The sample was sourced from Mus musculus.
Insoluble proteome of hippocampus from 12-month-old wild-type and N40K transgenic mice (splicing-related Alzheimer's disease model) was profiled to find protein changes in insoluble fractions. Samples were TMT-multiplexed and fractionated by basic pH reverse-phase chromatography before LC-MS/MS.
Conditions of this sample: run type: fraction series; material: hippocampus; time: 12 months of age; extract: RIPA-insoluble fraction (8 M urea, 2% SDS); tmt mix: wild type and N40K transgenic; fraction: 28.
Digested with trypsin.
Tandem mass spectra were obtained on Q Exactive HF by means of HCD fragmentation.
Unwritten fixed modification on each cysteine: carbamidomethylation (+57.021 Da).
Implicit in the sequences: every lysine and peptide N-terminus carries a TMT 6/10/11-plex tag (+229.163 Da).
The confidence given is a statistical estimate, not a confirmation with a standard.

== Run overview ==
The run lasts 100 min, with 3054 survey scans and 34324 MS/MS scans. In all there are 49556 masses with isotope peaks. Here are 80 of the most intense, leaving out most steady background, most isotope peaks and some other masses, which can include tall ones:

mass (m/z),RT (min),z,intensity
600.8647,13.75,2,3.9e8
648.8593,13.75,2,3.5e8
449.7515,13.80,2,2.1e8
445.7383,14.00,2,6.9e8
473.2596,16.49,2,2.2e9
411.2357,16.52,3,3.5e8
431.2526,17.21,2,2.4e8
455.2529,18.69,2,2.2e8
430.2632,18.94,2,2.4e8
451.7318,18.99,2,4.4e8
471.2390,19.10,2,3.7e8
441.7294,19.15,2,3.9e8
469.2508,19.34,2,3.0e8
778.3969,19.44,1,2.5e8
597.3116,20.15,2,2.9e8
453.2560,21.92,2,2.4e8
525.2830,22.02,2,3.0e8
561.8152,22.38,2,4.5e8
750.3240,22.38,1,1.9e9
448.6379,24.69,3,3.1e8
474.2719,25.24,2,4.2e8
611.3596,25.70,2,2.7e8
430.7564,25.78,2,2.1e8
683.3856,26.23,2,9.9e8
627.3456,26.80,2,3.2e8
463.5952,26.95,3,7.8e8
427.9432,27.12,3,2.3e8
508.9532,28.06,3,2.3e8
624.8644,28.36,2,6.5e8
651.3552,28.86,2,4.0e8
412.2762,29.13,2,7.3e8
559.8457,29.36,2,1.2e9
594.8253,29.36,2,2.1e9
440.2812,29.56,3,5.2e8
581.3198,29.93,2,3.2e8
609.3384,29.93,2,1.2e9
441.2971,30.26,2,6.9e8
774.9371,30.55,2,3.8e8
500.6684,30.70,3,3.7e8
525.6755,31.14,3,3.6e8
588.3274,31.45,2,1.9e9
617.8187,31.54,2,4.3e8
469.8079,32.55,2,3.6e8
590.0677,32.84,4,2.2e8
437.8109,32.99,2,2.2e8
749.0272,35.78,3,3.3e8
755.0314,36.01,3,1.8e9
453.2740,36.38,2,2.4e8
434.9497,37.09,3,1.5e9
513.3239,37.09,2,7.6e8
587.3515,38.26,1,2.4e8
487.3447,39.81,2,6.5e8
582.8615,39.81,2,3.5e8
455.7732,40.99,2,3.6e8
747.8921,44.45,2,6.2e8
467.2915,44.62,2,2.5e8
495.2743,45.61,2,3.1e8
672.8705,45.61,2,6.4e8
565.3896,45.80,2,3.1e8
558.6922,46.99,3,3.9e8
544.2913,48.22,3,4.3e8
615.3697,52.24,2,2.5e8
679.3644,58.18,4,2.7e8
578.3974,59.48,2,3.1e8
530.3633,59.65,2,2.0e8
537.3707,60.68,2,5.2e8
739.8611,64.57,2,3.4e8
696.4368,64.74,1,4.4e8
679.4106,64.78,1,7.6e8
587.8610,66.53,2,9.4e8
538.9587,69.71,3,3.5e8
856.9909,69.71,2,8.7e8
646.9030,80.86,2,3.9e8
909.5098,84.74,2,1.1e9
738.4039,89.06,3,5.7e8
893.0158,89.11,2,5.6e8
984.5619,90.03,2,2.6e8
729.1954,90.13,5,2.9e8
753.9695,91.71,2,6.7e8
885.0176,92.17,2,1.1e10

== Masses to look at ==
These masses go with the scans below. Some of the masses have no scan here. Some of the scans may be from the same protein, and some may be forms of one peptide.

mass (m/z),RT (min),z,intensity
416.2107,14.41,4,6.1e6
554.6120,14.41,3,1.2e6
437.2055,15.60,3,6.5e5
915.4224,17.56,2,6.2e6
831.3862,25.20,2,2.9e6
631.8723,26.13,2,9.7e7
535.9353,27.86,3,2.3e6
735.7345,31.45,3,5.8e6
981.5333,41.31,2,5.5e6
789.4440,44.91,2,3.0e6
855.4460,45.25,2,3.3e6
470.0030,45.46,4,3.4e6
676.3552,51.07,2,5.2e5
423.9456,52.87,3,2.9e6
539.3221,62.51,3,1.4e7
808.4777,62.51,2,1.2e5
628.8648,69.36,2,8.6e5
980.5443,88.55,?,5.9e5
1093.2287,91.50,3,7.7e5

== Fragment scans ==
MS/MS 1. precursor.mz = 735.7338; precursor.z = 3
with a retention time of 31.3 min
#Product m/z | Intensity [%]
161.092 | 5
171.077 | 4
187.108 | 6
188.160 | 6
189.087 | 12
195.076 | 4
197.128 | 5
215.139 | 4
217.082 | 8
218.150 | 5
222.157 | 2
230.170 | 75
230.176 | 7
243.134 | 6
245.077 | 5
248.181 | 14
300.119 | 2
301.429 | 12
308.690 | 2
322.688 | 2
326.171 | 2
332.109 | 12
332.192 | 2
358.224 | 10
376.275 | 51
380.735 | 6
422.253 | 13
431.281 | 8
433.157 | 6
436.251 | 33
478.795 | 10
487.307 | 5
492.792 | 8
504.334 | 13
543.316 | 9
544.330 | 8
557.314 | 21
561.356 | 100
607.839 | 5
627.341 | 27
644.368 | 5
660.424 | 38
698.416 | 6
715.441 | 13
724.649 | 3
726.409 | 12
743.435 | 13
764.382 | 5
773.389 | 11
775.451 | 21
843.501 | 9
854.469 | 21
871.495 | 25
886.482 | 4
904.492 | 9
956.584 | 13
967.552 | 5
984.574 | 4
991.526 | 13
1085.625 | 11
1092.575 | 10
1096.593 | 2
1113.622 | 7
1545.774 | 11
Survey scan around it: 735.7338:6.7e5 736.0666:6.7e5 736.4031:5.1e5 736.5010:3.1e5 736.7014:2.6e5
Putative peptide: SRGNVQLETSEDVGQK (0.99)
Protein: Inositol-trisphosphate 3-kinase A (Itpka, Q8R071)
Ion assignments: 161.09: internal-TS-CO, 171.08: internal-TS-H2O, 189.09: internal-TS, 215.14: internal-LE-CO, 217.08: internal-SE, 230.17: tag ion, 243.13: internal-LE, 245.08: internal-ED, 322.69: b4²⁺, 332.11: internal-SED, 376.28: y1, 433.16: internal-TSED, 436.25: b6²⁺, 487.31: y2-NH3, 492.79: b7²⁺, 504.33: y2, 544.33: y3-NH3, 557.31: b8²⁺, 561.36: y3, 607.84: b9²⁺, 627.34: b4-NH3, 644.37: b4, 660.42: y4, 715.44: a5, 726.41: b5-NH3, 743.44: b5, 764.38: b12-H2O²⁺, 773.39: b12²⁺, 775.45: y5, 843.50: a6, 854.47: b6-NH3, 871.50: b6, 886.48: y6-H2O, 904.49: y6, 956.58: a7, 967.55: b7-NH3, 984.57: b7, 991.53: y7, 1085.63: a8, 1092.58: y8, 1096.59: b8-NH3, 1113.62: b8, 1545.77: b12

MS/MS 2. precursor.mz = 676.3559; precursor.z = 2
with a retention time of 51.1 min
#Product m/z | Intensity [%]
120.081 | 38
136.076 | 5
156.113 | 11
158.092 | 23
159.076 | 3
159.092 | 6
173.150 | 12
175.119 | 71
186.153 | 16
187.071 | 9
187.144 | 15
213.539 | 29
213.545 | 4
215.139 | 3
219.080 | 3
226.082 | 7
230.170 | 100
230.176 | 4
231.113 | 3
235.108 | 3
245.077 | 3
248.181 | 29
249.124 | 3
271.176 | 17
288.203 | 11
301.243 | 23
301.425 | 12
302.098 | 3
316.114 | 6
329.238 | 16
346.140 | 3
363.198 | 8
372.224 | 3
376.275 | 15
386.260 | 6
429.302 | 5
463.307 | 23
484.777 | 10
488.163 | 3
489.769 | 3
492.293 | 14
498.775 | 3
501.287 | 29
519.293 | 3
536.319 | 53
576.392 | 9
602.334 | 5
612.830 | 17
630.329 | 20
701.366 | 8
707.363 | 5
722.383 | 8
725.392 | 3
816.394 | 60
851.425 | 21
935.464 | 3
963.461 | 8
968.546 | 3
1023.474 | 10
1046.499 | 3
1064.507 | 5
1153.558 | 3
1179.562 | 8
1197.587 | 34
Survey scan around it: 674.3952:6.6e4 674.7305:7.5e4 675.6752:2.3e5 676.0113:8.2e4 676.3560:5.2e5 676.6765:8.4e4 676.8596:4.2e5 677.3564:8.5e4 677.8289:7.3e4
Putative peptide: VGDEADFTLR (0.99)
Protein: Calpain-12 (Capn12, Q9ER56)
Ion assignments: 120.08: imm(F), 158.09: y1-NH3, 159.08: internal-AD-CO, 175.12: y1, 187.07: internal-AD, 187.14: internal-TL-CO, 215.14: internal-TL, 230.17: tag ion, 231.11: internal-FT-H2O, 245.08: internal-DE, 249.12: internal-FT, 271.18: y2-NH3, 288.20: y2, 301.24: a1, 302.10: internal-GDE, 316.11: internal-DEA, 329.24: b1, 372.22: y3-NH3, 386.26: b2, 501.29: b3, 519.29: y4-NH3, 536.32: y4, 602.33: a4, 630.33: b4, 701.37: b5, 722.38: y6, 816.39: b6, 851.43: y7, 935.46: a7, 963.46: b7, 1023.47: y9, 1046.50: b8-H2O, 1064.51: b8

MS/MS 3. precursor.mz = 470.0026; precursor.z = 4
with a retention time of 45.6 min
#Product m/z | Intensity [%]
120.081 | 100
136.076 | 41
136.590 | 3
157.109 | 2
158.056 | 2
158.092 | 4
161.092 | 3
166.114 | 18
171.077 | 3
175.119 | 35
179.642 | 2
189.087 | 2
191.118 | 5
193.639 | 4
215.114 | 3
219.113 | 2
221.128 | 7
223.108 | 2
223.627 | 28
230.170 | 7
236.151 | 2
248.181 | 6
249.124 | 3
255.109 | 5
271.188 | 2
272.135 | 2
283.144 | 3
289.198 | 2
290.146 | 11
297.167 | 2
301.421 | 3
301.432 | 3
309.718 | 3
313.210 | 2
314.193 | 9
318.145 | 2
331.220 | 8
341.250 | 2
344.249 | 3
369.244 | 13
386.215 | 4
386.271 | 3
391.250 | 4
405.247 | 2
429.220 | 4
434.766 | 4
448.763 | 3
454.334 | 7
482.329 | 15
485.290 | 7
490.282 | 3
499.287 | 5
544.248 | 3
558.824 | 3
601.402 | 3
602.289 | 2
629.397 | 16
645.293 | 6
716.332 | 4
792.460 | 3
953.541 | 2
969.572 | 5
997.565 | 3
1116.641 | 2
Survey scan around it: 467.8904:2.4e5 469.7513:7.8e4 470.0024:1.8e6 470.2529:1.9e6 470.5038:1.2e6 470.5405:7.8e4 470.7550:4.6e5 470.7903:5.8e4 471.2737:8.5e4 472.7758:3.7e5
Putative peptide: RLFYSTFATDDRR (0.99)
Protein: Enoyl-CoA hydratase, mitochondrial (Echs1, Q8BH95)
Ion assignments: 120.08: imm(F), 136.08: imm(Y), 157.11: y1-H2O, 158.09: y1-NH3, 161.09: internal-ST-CO, 166.11: y2²⁺, 171.08: internal-ST-H2O, 175.12: y1, 189.09: internal-ST, 191.12: internal-FA-CO, 193.64: b1²⁺, 215.11: y3-NH3²⁺, 219.11: internal-FA, 221.13: internal-TF-CO, 223.63: y3²⁺, 230.17: tag ion, 249.12: internal-TF, 272.14: y4-H2O²⁺, 313.21: y2-H2O, 314.19: y2-NH3, 331.22: y2, 386.27: b1, 405.25: b4²⁺, 429.22: y3-NH3, 448.76: b5²⁺, 482.33: b2-NH3, 490.28: b6-H2O²⁺, 499.29: b6²⁺, 544.25: y4-NH3, 629.40: b3-NH3, 645.29: y5-NH3, 716.33: y6-NH3, 792.46: b4-NH3, 969.57: a6, 997.57: b6

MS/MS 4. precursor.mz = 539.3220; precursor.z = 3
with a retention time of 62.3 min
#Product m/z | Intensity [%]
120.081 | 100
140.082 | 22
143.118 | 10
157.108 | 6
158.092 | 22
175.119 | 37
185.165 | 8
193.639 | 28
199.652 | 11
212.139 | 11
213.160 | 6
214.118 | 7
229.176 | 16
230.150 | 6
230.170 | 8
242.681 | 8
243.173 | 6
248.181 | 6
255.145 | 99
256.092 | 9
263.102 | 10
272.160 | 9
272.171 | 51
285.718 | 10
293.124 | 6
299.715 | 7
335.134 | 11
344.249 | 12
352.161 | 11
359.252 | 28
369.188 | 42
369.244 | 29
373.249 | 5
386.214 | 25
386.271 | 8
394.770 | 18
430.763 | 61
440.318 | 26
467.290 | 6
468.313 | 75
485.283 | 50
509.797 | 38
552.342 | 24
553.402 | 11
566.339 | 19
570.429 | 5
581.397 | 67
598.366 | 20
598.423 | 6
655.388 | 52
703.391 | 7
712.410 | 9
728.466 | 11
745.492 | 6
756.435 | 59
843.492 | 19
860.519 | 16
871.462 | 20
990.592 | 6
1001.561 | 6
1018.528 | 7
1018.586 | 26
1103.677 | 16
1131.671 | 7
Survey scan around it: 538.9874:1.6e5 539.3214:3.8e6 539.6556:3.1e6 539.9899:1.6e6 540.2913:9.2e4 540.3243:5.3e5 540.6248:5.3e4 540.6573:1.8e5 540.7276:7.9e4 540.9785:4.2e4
Putative peptide: RVLFDTGLVNPR (0.99)
Protein: Nidogen-1 (Nid1, P10493)
Ion assignments: 120.08: imm(F), 157.11: y1-H2O, 158.09: y1-NH3, 175.12: y1, 185.17: internal-VL-CO, 193.64: b1²⁺, 213.16: internal-VL, 214.12: internal-VN, 230.17: tag ion, 243.17: b2²⁺, 255.15: y2-NH3, 263.10: internal-FD, 272.16: internal-TGL, 272.17: y2, 299.72: b3²⁺, 369.19: y3-NH3, 373.25: b4²⁺, 386.21: y3, 386.27: b1, 430.76: b5²⁺, 468.31: b2-NH3, 485.28: y4, 509.80: b7²⁺, 566.34: b8²⁺, 570.43: a3, 581.40: b3-NH3, 598.37: y5, 598.42: b3, 655.39: y6, 712.41: b11-H2O²⁺, 728.47: b4-NH3, 745.49: b4, 756.44: y7, 843.49: b5-NH3, 860.52: b5, 871.46: y8, 990.59: a7, 1001.56: b7-NH3, 1018.53: y9, 1018.59: b7, 1103.68: a8, 1131.67: b8

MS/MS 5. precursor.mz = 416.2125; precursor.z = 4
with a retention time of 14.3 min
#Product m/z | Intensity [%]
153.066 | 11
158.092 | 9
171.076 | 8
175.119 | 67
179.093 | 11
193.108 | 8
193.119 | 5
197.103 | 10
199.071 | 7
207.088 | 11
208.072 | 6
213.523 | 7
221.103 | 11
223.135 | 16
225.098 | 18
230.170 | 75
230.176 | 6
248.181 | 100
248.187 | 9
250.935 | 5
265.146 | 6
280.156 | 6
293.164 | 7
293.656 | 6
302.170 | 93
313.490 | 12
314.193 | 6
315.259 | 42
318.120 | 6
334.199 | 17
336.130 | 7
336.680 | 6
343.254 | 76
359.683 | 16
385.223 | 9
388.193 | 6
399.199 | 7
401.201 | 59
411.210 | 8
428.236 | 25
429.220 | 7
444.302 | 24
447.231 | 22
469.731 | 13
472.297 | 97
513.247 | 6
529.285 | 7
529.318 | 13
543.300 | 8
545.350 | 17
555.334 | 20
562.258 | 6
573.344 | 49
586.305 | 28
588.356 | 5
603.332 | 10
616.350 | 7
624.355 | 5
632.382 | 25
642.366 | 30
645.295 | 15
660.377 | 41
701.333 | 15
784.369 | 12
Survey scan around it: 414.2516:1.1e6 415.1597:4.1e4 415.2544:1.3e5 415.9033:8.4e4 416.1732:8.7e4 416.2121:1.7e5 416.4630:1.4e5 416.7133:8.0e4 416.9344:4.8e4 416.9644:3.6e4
Putative peptide: IETSHM(+15.99)DGTNRR (0.99)
Protein: Nidogen-1 (Nid1, P10493)
Ion assignments: 158.09: y1-NH3, 175.12: y1, 197.10: internal-SH-CO, 207.09: internal-SH-H2O, 223.14: y3²⁺, 225.10: internal-SH, 230.17: tag ion, 265.15: y4-NH3²⁺, 293.16: y5-H2O²⁺, 293.66: y5-NH3²⁺, 302.17: y5²⁺, 314.19: y2-NH3, 315.26: a1, 343.25: b1, 359.68: y6²⁺, 428.24: y3-NH3, 429.22: internal-GTNR, 444.30: a2, 472.30: b2, 529.29: y4-NH3, 545.35: a3, 555.33: b3-H2O, 573.34: b3, 586.31: y5-NH3, 603.33: y5, 632.38: a4, 642.37: b4-H2O, 660.38: b4, 701.33: y6-NH3

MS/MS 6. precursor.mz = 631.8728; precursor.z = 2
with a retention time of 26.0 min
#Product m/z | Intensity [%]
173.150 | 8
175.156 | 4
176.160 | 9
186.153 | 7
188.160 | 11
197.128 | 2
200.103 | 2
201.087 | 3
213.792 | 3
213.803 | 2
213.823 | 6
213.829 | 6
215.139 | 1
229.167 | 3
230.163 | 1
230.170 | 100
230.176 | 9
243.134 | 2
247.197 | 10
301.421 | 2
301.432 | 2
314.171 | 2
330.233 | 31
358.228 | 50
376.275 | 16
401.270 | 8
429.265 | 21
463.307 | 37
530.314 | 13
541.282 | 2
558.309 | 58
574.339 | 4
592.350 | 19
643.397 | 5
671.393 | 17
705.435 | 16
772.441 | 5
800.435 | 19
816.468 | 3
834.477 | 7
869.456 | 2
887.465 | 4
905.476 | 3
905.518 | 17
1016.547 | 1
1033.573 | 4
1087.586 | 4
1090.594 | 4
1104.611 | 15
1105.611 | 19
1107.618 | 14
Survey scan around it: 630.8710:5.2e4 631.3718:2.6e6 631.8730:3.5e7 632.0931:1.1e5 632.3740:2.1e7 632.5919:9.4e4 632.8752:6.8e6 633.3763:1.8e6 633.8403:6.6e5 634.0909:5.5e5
Putative peptide: QAEIESK (0.99)
Protein: Paralemmin-1 (Palm, Q9Z0P4)
Ion assignments: 201.09: internal-AE, 215.14: internal-EI-CO, 230.17: tag ion, 243.13: internal-EI, 314.17: internal-AEI, 330.23: a1, 358.23: b1, 376.28: y1, 401.27: a2, 429.27: b2, 463.31: y2, 530.31: a3, 541.28: b3-NH3, 558.31: b3, 574.34: y3-H2O, 592.35: y3, 643.40: a4, 671.39: b4, 705.44: y4, 772.44: a5, 800.44: b5, 816.47: y5-H2O, 834.48: y5, 869.46: b6-H2O, 887.47: b6, 905.52: y6

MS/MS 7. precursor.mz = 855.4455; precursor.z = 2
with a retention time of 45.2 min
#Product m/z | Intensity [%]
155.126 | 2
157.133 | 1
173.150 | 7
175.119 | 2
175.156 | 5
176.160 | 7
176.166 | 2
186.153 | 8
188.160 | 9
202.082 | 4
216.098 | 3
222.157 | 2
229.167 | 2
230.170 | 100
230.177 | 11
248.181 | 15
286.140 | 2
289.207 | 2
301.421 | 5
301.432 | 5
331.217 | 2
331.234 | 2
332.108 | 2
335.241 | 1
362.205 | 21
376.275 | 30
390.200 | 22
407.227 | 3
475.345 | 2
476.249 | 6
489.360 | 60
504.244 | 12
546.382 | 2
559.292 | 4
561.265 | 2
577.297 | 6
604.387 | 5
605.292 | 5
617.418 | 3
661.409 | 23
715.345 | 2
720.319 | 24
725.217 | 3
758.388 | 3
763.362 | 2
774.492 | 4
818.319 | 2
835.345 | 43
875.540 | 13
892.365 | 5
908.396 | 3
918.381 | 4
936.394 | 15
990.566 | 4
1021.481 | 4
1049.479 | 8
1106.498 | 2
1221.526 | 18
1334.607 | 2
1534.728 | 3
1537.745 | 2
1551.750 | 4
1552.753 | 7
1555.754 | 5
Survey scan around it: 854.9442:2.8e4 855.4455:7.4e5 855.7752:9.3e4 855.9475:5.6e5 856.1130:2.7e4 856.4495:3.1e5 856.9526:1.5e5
Putative peptide: CNTDDTIGDLK (0.99)
Protein: Ubiquitin-like protein 5 (Ubl5, Q9EPV8)
Ion assignments: 216.10: internal-NT, 230.17: tag ion, 286.14: internal-IGD, 332.11: internal-TDD, 362.21: a1, 376.28: y1, 390.20: b1, 476.25: a2, 489.36: y2, 504.24: b2, 577.30: a3, 604.39: y3, 605.29: b3, 661.41: y4, 720.32: b4, 774.49: y5, 818.32: b5-NH3, 835.35: b5, 875.54: y6, 908.40: a6, 918.38: b6-H2O, 936.39: b6, 990.57: y7, 1021.48: a7, 1049.48: b7, 1106.50: b8, 1221.53: b9, 1334.61: b10

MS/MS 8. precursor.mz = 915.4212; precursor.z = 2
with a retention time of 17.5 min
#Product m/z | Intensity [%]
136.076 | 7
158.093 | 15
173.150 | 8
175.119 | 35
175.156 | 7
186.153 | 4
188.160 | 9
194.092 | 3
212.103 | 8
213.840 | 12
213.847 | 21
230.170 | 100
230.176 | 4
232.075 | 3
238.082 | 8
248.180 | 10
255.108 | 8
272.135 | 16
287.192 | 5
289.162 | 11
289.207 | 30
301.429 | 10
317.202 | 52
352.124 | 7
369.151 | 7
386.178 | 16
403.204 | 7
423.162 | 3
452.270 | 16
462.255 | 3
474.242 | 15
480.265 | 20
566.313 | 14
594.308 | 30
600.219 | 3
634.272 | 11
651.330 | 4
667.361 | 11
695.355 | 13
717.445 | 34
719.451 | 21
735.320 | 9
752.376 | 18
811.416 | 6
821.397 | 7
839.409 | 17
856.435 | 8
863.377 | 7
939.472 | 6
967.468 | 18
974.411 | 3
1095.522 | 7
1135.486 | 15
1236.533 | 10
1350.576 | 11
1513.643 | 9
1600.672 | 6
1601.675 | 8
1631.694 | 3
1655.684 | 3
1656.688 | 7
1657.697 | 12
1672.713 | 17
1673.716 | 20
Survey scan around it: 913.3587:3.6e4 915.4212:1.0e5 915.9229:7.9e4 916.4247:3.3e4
Putative peptide: SYNTGSQQTCANNR (0.99)
Protein: Nidogen-1 (Nid1, P10493)
Ion assignments: 136.08: imm(Y), 158.09: y1-NH3, 175.12: y1, 230.17: tag ion, 232.08: internal-CA, 272.14: y2-NH3, 289.16: y2, 289.21: a1, 317.20: b1, 386.18: y3-NH3, 403.20: y3, 452.27: a2, 462.26: b2-H2O, 474.24: y4, 480.27: b2, 566.31: a3, 594.31: b3, 634.27: y5, 667.36: a4, 695.36: b4, 735.32: y6, 752.38: b5, 811.42: a6, 821.40: b6-H2O, 839.41: b6, 863.38: y7, 939.47: a7, 967.47: b7, 974.41: y8-NH3, 1095.52: b8, 1135.49: y10, 1236.53: y11, 1350.58: y12, 1513.64: y13

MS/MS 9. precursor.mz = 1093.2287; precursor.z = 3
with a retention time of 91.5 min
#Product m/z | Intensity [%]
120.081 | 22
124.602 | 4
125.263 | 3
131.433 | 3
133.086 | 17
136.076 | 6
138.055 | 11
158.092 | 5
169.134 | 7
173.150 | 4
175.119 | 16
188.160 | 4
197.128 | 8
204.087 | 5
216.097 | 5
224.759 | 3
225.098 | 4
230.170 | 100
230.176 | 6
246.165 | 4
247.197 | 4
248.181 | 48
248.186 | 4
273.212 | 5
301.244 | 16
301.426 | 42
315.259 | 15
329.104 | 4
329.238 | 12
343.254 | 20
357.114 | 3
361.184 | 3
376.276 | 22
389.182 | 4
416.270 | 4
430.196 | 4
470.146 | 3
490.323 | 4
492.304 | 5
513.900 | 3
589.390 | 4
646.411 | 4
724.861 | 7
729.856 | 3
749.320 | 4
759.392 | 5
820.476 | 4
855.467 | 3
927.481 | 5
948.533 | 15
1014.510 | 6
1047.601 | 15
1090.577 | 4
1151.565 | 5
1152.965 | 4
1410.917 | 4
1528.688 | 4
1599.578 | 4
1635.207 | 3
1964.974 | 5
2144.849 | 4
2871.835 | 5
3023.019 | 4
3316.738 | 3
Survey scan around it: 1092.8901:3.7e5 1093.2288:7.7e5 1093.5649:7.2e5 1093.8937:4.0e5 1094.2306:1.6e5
Putative peptide: IFVGSSQVPVVFENTDLHSYVVM(+15.99)NHGR selected as M+1 (0.65); alternatively IFVGSSQVP(+15.99)VVFENTDLHSYVVMNHGR selected as M+1 (0.10); alternatively IFVGSSQVPVVFENTDLHSYVVM(+15.99)N(+0.98)HGR (0.05); alternatively another sequence or form (0.20)
Protein: Nidogen-1 (Nid1, P10493)
Ion assignments (first sequence): 120.08: imm(F), 136.08: imm(Y), 158.09: y1-NH3, 175.12: y1, 230.17: tag ion, 315.26: a1, 343.25: b1, 490.32: b2, 589.39: b3, 646.41: b4, 820.48: b6, 927.48: y8-CH4SO, 948.53: b7, 1014.51: y9-CH4SO, 1047.60: b8, 1151.57: y10-CH4SO

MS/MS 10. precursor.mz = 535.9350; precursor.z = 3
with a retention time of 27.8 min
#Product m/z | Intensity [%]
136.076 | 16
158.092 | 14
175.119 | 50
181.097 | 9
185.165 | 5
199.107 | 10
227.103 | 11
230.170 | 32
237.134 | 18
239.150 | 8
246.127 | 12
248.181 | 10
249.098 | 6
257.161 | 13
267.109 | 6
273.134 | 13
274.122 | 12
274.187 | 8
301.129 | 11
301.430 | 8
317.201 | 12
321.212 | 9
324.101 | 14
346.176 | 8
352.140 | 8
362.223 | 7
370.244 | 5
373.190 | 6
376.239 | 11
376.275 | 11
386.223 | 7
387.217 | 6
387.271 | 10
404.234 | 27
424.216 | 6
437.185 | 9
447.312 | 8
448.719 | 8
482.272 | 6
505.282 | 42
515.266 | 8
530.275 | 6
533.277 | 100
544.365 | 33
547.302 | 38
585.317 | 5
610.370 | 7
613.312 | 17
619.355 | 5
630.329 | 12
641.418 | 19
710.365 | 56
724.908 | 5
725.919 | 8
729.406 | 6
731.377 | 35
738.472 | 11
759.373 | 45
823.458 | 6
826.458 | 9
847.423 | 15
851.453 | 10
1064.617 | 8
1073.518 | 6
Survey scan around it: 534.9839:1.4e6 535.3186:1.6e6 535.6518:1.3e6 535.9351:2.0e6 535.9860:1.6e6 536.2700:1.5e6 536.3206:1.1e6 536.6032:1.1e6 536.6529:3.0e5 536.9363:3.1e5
Putative peptide: SSEPEHYCLVR (0.99)
Protein: Inositol-trisphosphate 3-kinase A (Itpka, Q8R071)
Ion assignments: 136.08: imm(Y), 158.09: y1-NH3, 175.12: y1, 199.11: internal-EP-CO, 227.10: internal-EP, 230.17: tag ion, 246.13: internal-CL-CO, 249.10: internal-EH-H2O, 257.16: y2-NH3, 267.11: internal-EH, 273.13: internal-HY-CO, 274.12: internal-CL, 274.19: y2, 301.13: internal-HY, 317.20: b1, 324.10: internal-YC, 370.24: y3-NH3, 373.19: internal-CLV, 376.24: a2, 386.22: b2-H2O, 387.27: y3, 404.23: b2, 424.22: y6²⁺, 437.19: internal-YCL, 448.72: b6²⁺, 505.28: a3, 515.27: b3-H2O, 530.28: y4-NH3, 533.28: b3, 547.30: y4, 630.33: b4, 710.37: y5, 731.38: a5, 759.37: b5, 847.42: y6, 1073.52: y8

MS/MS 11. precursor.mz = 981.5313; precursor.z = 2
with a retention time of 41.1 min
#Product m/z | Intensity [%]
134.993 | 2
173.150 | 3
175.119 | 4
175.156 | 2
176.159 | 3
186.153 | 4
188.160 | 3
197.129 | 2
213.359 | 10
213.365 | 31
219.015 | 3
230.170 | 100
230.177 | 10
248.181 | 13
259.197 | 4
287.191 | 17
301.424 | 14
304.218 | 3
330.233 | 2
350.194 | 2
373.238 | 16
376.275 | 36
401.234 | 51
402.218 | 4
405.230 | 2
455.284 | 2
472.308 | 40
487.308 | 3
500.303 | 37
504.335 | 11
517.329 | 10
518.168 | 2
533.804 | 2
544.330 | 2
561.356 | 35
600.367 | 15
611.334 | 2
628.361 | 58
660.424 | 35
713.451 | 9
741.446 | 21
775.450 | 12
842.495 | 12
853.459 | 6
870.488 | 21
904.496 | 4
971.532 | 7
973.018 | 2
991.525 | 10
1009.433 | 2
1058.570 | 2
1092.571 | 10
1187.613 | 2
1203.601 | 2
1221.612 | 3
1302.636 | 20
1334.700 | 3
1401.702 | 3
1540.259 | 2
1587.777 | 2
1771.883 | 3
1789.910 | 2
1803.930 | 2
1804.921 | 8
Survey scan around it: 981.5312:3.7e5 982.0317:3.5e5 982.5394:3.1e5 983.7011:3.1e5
Relative to scan 1, the neutral mass is about 243.13 Da lighter. The peaks in common include scan 1's y1, y2, y3, y4, y5, y6, y7 and y8. Shifted by that mass: scan 1's b4 to 401.23 (b2 here), b5 to 500.30 (b3 here), b6 to 628.36 (b4 here), b7 to 741.45 (b5 here), b8 to 870.49 (b6 here).
Putative peptide: GNVQLETSEDVGQK (0.99)
Protein: Inositol-trisphosphate 3-kinase A (Itpka, Q8R071)
Ion assignments: 230.17: tag ion, 259.20: a1, 287.19: b1, 373.24: a2, 376.28: y1, 401.23: b2, 472.31: a3, 487.31: y2-NH3, 500.30: b3, 504.34: y2, 544.33: y3-NH3, 561.36: y3, 600.37: a4, 611.33: b4-NH3, 628.36: b4, 660.42: y4, 713.45: a5, 741.45: b5, 775.45: y5, 842.50: a6, 853.46: b6-NH3, 870.49: b6, 904.50: y6, 971.53: b7, 973.02: parent-NH3²⁺, 991.53: y7, 1058.57: b8, 1092.57: y8, 1187.61: b9, 1203.60: y9-H2O, 1221.61: y9, 1302.64: b10, 1334.70: y10, 1401.70: b11

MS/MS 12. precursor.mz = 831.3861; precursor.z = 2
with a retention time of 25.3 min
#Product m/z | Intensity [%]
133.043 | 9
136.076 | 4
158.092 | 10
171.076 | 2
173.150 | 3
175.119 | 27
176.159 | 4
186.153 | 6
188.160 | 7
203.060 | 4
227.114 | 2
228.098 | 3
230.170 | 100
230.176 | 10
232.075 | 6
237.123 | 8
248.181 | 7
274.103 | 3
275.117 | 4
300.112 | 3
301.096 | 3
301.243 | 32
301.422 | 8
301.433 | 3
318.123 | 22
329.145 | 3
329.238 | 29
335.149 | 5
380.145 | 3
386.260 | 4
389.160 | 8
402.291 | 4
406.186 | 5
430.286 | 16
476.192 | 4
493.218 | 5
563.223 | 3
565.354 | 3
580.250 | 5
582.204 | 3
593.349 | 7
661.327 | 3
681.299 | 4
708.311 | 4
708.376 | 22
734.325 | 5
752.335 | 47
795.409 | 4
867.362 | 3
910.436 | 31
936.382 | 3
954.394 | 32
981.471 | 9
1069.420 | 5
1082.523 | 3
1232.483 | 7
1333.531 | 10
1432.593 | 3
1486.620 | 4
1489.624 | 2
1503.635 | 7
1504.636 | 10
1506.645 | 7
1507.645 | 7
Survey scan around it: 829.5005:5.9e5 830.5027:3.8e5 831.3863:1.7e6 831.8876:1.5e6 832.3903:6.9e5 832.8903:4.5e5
Putative peptide: VTYDSDATSSACR (0.99)
Protein: Leptin receptor gene-related protein (Leprot, O89013)
Ion assignments: 133.04: imm(C(cam)), 136.08: imm(Y), 158.09: y1-NH3, 175.12: y1, 230.17: tag ion, 232.08: internal-AC, 274.10: internal-SDA, 301.24: a1, 318.12: y2-NH3, 329.24: b1, 335.15: y2, 380.15: internal-TYD, 389.16: y3-NH3, 402.29: a2, 406.19: y3, 430.29: b2, 476.19: y4-NH3, 493.22: y4, 563.22: y5-NH3, 565.35: a3, 580.25: y5, 593.35: b3, 681.30: y6, 708.38: b4, 734.33: y7-H2O, 752.34: y7, 795.41: b5, 867.36: y8, 910.44: b6, 936.38: y9-H2O, 954.39: y9, 981.47: b7, 1069.42: y10, 1082.52: b8, 1232.48: y11, 1333.53: y12

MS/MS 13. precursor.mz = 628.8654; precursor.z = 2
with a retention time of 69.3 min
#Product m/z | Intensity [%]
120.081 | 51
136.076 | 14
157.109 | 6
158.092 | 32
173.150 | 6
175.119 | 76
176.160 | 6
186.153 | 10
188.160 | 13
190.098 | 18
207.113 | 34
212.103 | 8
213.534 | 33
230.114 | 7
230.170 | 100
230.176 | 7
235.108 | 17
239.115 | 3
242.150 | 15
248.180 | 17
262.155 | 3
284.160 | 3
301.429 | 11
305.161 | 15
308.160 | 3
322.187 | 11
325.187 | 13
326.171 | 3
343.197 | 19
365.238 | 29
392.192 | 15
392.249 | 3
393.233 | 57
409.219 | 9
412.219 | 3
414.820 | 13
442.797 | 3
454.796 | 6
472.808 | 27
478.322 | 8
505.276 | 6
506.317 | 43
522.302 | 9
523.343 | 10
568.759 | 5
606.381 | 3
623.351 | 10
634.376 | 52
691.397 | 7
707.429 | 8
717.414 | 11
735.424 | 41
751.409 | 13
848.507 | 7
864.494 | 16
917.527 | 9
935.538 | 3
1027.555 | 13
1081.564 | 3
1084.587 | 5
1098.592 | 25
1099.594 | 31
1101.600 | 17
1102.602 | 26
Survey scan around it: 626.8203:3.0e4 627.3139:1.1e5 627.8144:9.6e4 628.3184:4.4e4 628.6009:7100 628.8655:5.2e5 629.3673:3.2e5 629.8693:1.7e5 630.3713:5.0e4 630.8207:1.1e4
Putative peptide: YLQTLSFR (0.99)
Protein: Elongator complex protein 2 (Elp2, Q91WG4)
Ion assignments: 120.08: imm(F), 136.08: imm(Y), 157.11: y1-H2O, 158.09: y1-NH3, 175.12: y1, 207.11: internal-SF-CO, 212.10: internal-QT-H2O, 230.11: internal-QT, 230.17: tag ion, 235.11: internal-SF, 242.15: internal-LQ, 305.16: y2-NH3, 322.19: y2, 325.19: internal-LQT-H2O, 343.20: internal-LQT, 365.24: a1, 392.19: y3-NH3, 393.23: b1, 409.22: y3, 478.32: a2, 505.28: y4-NH3, 506.32: b2, 522.30: y4, 606.38: a3, 623.35: y5, 634.38: b3, 707.43: a4, 717.41: b4-H2O, 735.42: b4, 751.41: y6, 848.51: b5, 864.49: y7, 917.53: b6-H2O, 935.54: b6

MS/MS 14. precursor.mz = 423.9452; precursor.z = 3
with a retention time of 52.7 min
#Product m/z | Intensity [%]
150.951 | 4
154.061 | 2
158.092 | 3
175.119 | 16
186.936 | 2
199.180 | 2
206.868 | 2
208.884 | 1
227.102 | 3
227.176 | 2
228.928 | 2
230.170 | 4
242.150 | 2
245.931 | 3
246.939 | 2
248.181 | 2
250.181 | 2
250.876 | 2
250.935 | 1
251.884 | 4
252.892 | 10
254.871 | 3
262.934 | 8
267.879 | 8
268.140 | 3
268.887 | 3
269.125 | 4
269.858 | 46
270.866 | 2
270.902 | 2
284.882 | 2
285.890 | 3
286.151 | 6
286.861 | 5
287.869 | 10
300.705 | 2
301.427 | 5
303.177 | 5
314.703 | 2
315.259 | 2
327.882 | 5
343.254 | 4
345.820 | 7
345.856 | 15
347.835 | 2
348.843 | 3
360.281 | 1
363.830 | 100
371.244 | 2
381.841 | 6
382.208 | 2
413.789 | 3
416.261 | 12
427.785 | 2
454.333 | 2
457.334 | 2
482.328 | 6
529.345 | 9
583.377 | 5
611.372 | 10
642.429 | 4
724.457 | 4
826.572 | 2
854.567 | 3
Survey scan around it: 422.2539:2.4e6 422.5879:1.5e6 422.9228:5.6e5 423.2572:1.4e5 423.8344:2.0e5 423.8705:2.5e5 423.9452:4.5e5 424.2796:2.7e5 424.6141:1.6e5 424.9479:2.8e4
Putative peptide: LRELLIQR (0.99)
Protein: Coronin-2A (Coro2a, Q8C0P5)
Ion assignments: 158.09: y1-NH3, 175.12: y1, 230.17: tag ion, 250.18: b2²⁺, 286.15: y2-NH3, 303.18: y2, 314.70: b3²⁺, 315.26: a1, 343.25: b1, 371.24: b4²⁺, 416.26: y3, 427.79: b5²⁺, 482.33: b2-NH3, 529.35: y4, 611.37: b3-NH3, 642.43: y5, 724.46: b4-NH3, 826.57: a5, 854.57: b5

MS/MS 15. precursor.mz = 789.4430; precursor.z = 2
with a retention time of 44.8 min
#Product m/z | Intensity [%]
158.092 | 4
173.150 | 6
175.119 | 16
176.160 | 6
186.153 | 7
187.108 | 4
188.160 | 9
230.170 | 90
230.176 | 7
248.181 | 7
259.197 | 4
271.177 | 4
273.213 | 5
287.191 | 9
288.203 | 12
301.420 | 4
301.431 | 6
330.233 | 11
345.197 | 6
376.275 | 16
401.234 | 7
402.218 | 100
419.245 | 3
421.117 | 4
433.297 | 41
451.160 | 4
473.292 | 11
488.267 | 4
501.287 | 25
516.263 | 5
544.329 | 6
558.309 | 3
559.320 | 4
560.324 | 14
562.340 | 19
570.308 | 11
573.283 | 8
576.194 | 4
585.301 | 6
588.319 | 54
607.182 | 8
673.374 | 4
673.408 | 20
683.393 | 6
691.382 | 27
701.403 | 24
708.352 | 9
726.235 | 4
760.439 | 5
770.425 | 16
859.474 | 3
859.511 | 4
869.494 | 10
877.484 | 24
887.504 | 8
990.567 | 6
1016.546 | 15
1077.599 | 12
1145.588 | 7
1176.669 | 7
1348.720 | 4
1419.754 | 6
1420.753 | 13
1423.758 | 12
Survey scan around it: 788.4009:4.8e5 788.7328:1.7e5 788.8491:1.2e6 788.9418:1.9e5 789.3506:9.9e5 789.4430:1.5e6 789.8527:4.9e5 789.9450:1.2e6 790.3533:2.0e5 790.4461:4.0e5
Putative peptide: GDVSISVEEGK (0.99)
Protein: Bifunctional glutamate/proline--tRNA ligase (Eprs1, Q8CGC7)
Ion assignments: 187.11: internal-VS, 230.17: tag ion, 259.20: a1, 287.19: b1, 376.28: y1, 402.22: b2, 433.30: y2, 473.29: a3, 501.29: b3, 544.33: y3-H2O, 560.32: a4, 562.34: y3, 570.31: b4-H2O, 588.32: b4, 673.37: y4-H2O, 673.41: a5, 683.39: b5-H2O, 691.38: y4, 701.40: b5, 770.43: b6-H2O, 859.47: y6-H2O, 859.51: a7, 869.49: b7-H2O, 877.48: y6, 887.50: b7, 990.57: y7, 1016.55: b8, 1077.60: y8, 1145.59: b9, 1176.67: y9

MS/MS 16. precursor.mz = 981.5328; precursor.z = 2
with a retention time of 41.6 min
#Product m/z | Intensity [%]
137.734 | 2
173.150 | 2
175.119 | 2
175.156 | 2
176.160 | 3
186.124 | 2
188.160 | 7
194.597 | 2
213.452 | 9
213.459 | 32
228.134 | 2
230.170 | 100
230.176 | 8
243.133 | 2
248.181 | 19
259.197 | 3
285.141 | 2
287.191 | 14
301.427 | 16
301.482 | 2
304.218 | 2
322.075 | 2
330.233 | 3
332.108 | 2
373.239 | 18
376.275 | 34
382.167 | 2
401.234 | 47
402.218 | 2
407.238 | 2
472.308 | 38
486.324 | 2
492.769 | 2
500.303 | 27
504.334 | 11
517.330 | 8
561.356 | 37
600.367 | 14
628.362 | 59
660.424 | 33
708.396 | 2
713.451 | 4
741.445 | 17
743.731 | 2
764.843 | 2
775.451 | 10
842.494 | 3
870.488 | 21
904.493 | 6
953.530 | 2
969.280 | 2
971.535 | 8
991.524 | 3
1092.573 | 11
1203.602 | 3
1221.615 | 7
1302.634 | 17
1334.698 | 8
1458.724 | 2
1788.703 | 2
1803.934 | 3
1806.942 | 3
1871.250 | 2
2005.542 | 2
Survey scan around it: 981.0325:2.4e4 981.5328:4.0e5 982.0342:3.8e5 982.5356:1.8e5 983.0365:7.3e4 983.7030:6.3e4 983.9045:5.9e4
The same precursor as scan 11. Shared peaks include scan 11's y3, y4, y5, y6, y7, y8, y9 and y10.
Putative peptide: GNVQLETSEDVGQK (0.99)
Protein: Inositol-trisphosphate 3-kinase A (Itpka, Q8R071)
Ion assignments: 228.13: internal-VQ, 230.17: tag ion, 243.13: internal-LE, 259.20: a1, 287.19: b1, 332.11: internal-SED, 373.24: a2, 376.28: y1, 401.23: b2, 472.31: a3, 486.32: y2-H2O, 500.30: b3, 504.33: y2, 561.36: y3, 600.37: a4, 628.36: b4, 660.42: y4, 713.45: a5, 741.45: b5, 775.45: y5, 842.49: a6, 870.49: b6, 904.49: y6, 953.53: b7-H2O, 971.54: b7, 991.52: y7, 1092.57: y8, 1203.60: y9-H2O, 1221.62: y9, 1302.63: b10, 1334.70: y10, 1458.72: b12

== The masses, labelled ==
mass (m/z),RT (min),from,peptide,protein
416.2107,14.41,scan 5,IETSHM(+15.99)DGTNRR,Nid1
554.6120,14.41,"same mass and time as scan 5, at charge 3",IETSHM(+15.99)DGTNRR,Nid1
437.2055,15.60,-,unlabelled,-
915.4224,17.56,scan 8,SYNTGSQQTCANNR,Nid1
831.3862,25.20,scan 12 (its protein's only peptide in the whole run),VTYDSDATSSACR,Leprot (rests on one peptide)
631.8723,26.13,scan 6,QAEIESK,Palm
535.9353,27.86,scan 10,SSEPEHYCLVR,Itpka
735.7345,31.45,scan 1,SRGNVQLETSEDVGQK,Itpka
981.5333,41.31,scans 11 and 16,GNVQLETSEDVGQK,Itpka
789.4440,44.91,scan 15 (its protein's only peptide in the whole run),GDVSISVEEGK,Eprs1 (rests on one peptide)
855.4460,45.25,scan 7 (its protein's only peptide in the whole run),CNTDDTIGDLK,Ubl5 (rests on one peptide)
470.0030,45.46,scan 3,RLFYSTFATDDRR,Echs1
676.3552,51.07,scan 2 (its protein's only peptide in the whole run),VGDEADFTLR,Capn12 (rests on one peptide)
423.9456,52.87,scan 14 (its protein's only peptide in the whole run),LRELLIQR,Coro2a (rests on one peptide)
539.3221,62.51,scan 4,RVLFDTGLVNPR,Nid1
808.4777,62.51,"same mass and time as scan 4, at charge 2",RVLFDTGLVNPR,Nid1
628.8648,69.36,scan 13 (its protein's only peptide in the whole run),YLQTLSFR,Elp2 (rests on one peptide)
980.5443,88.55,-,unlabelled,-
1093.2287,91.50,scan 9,IFVGSSQVPVVFENTDLHSYVVM(+15.99)NHGR selected as M+1 (modification uncertain),Nid1

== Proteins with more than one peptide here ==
- Scans 1, 10, 11 and 16: 3 peptides of Inositol-trisphosphate 3-kinase A (Itpka, Q8R071). These scans cover residues 147-162 and 209-219 of its 459 residues.
- Scans 4, 5, 8 and 9: 4 peptides of Nidogen-1 (Nid1, P10493). These scans cover residues 379-392, 440-466, 1054-1065 and 1088-1099 of its 1245 residues.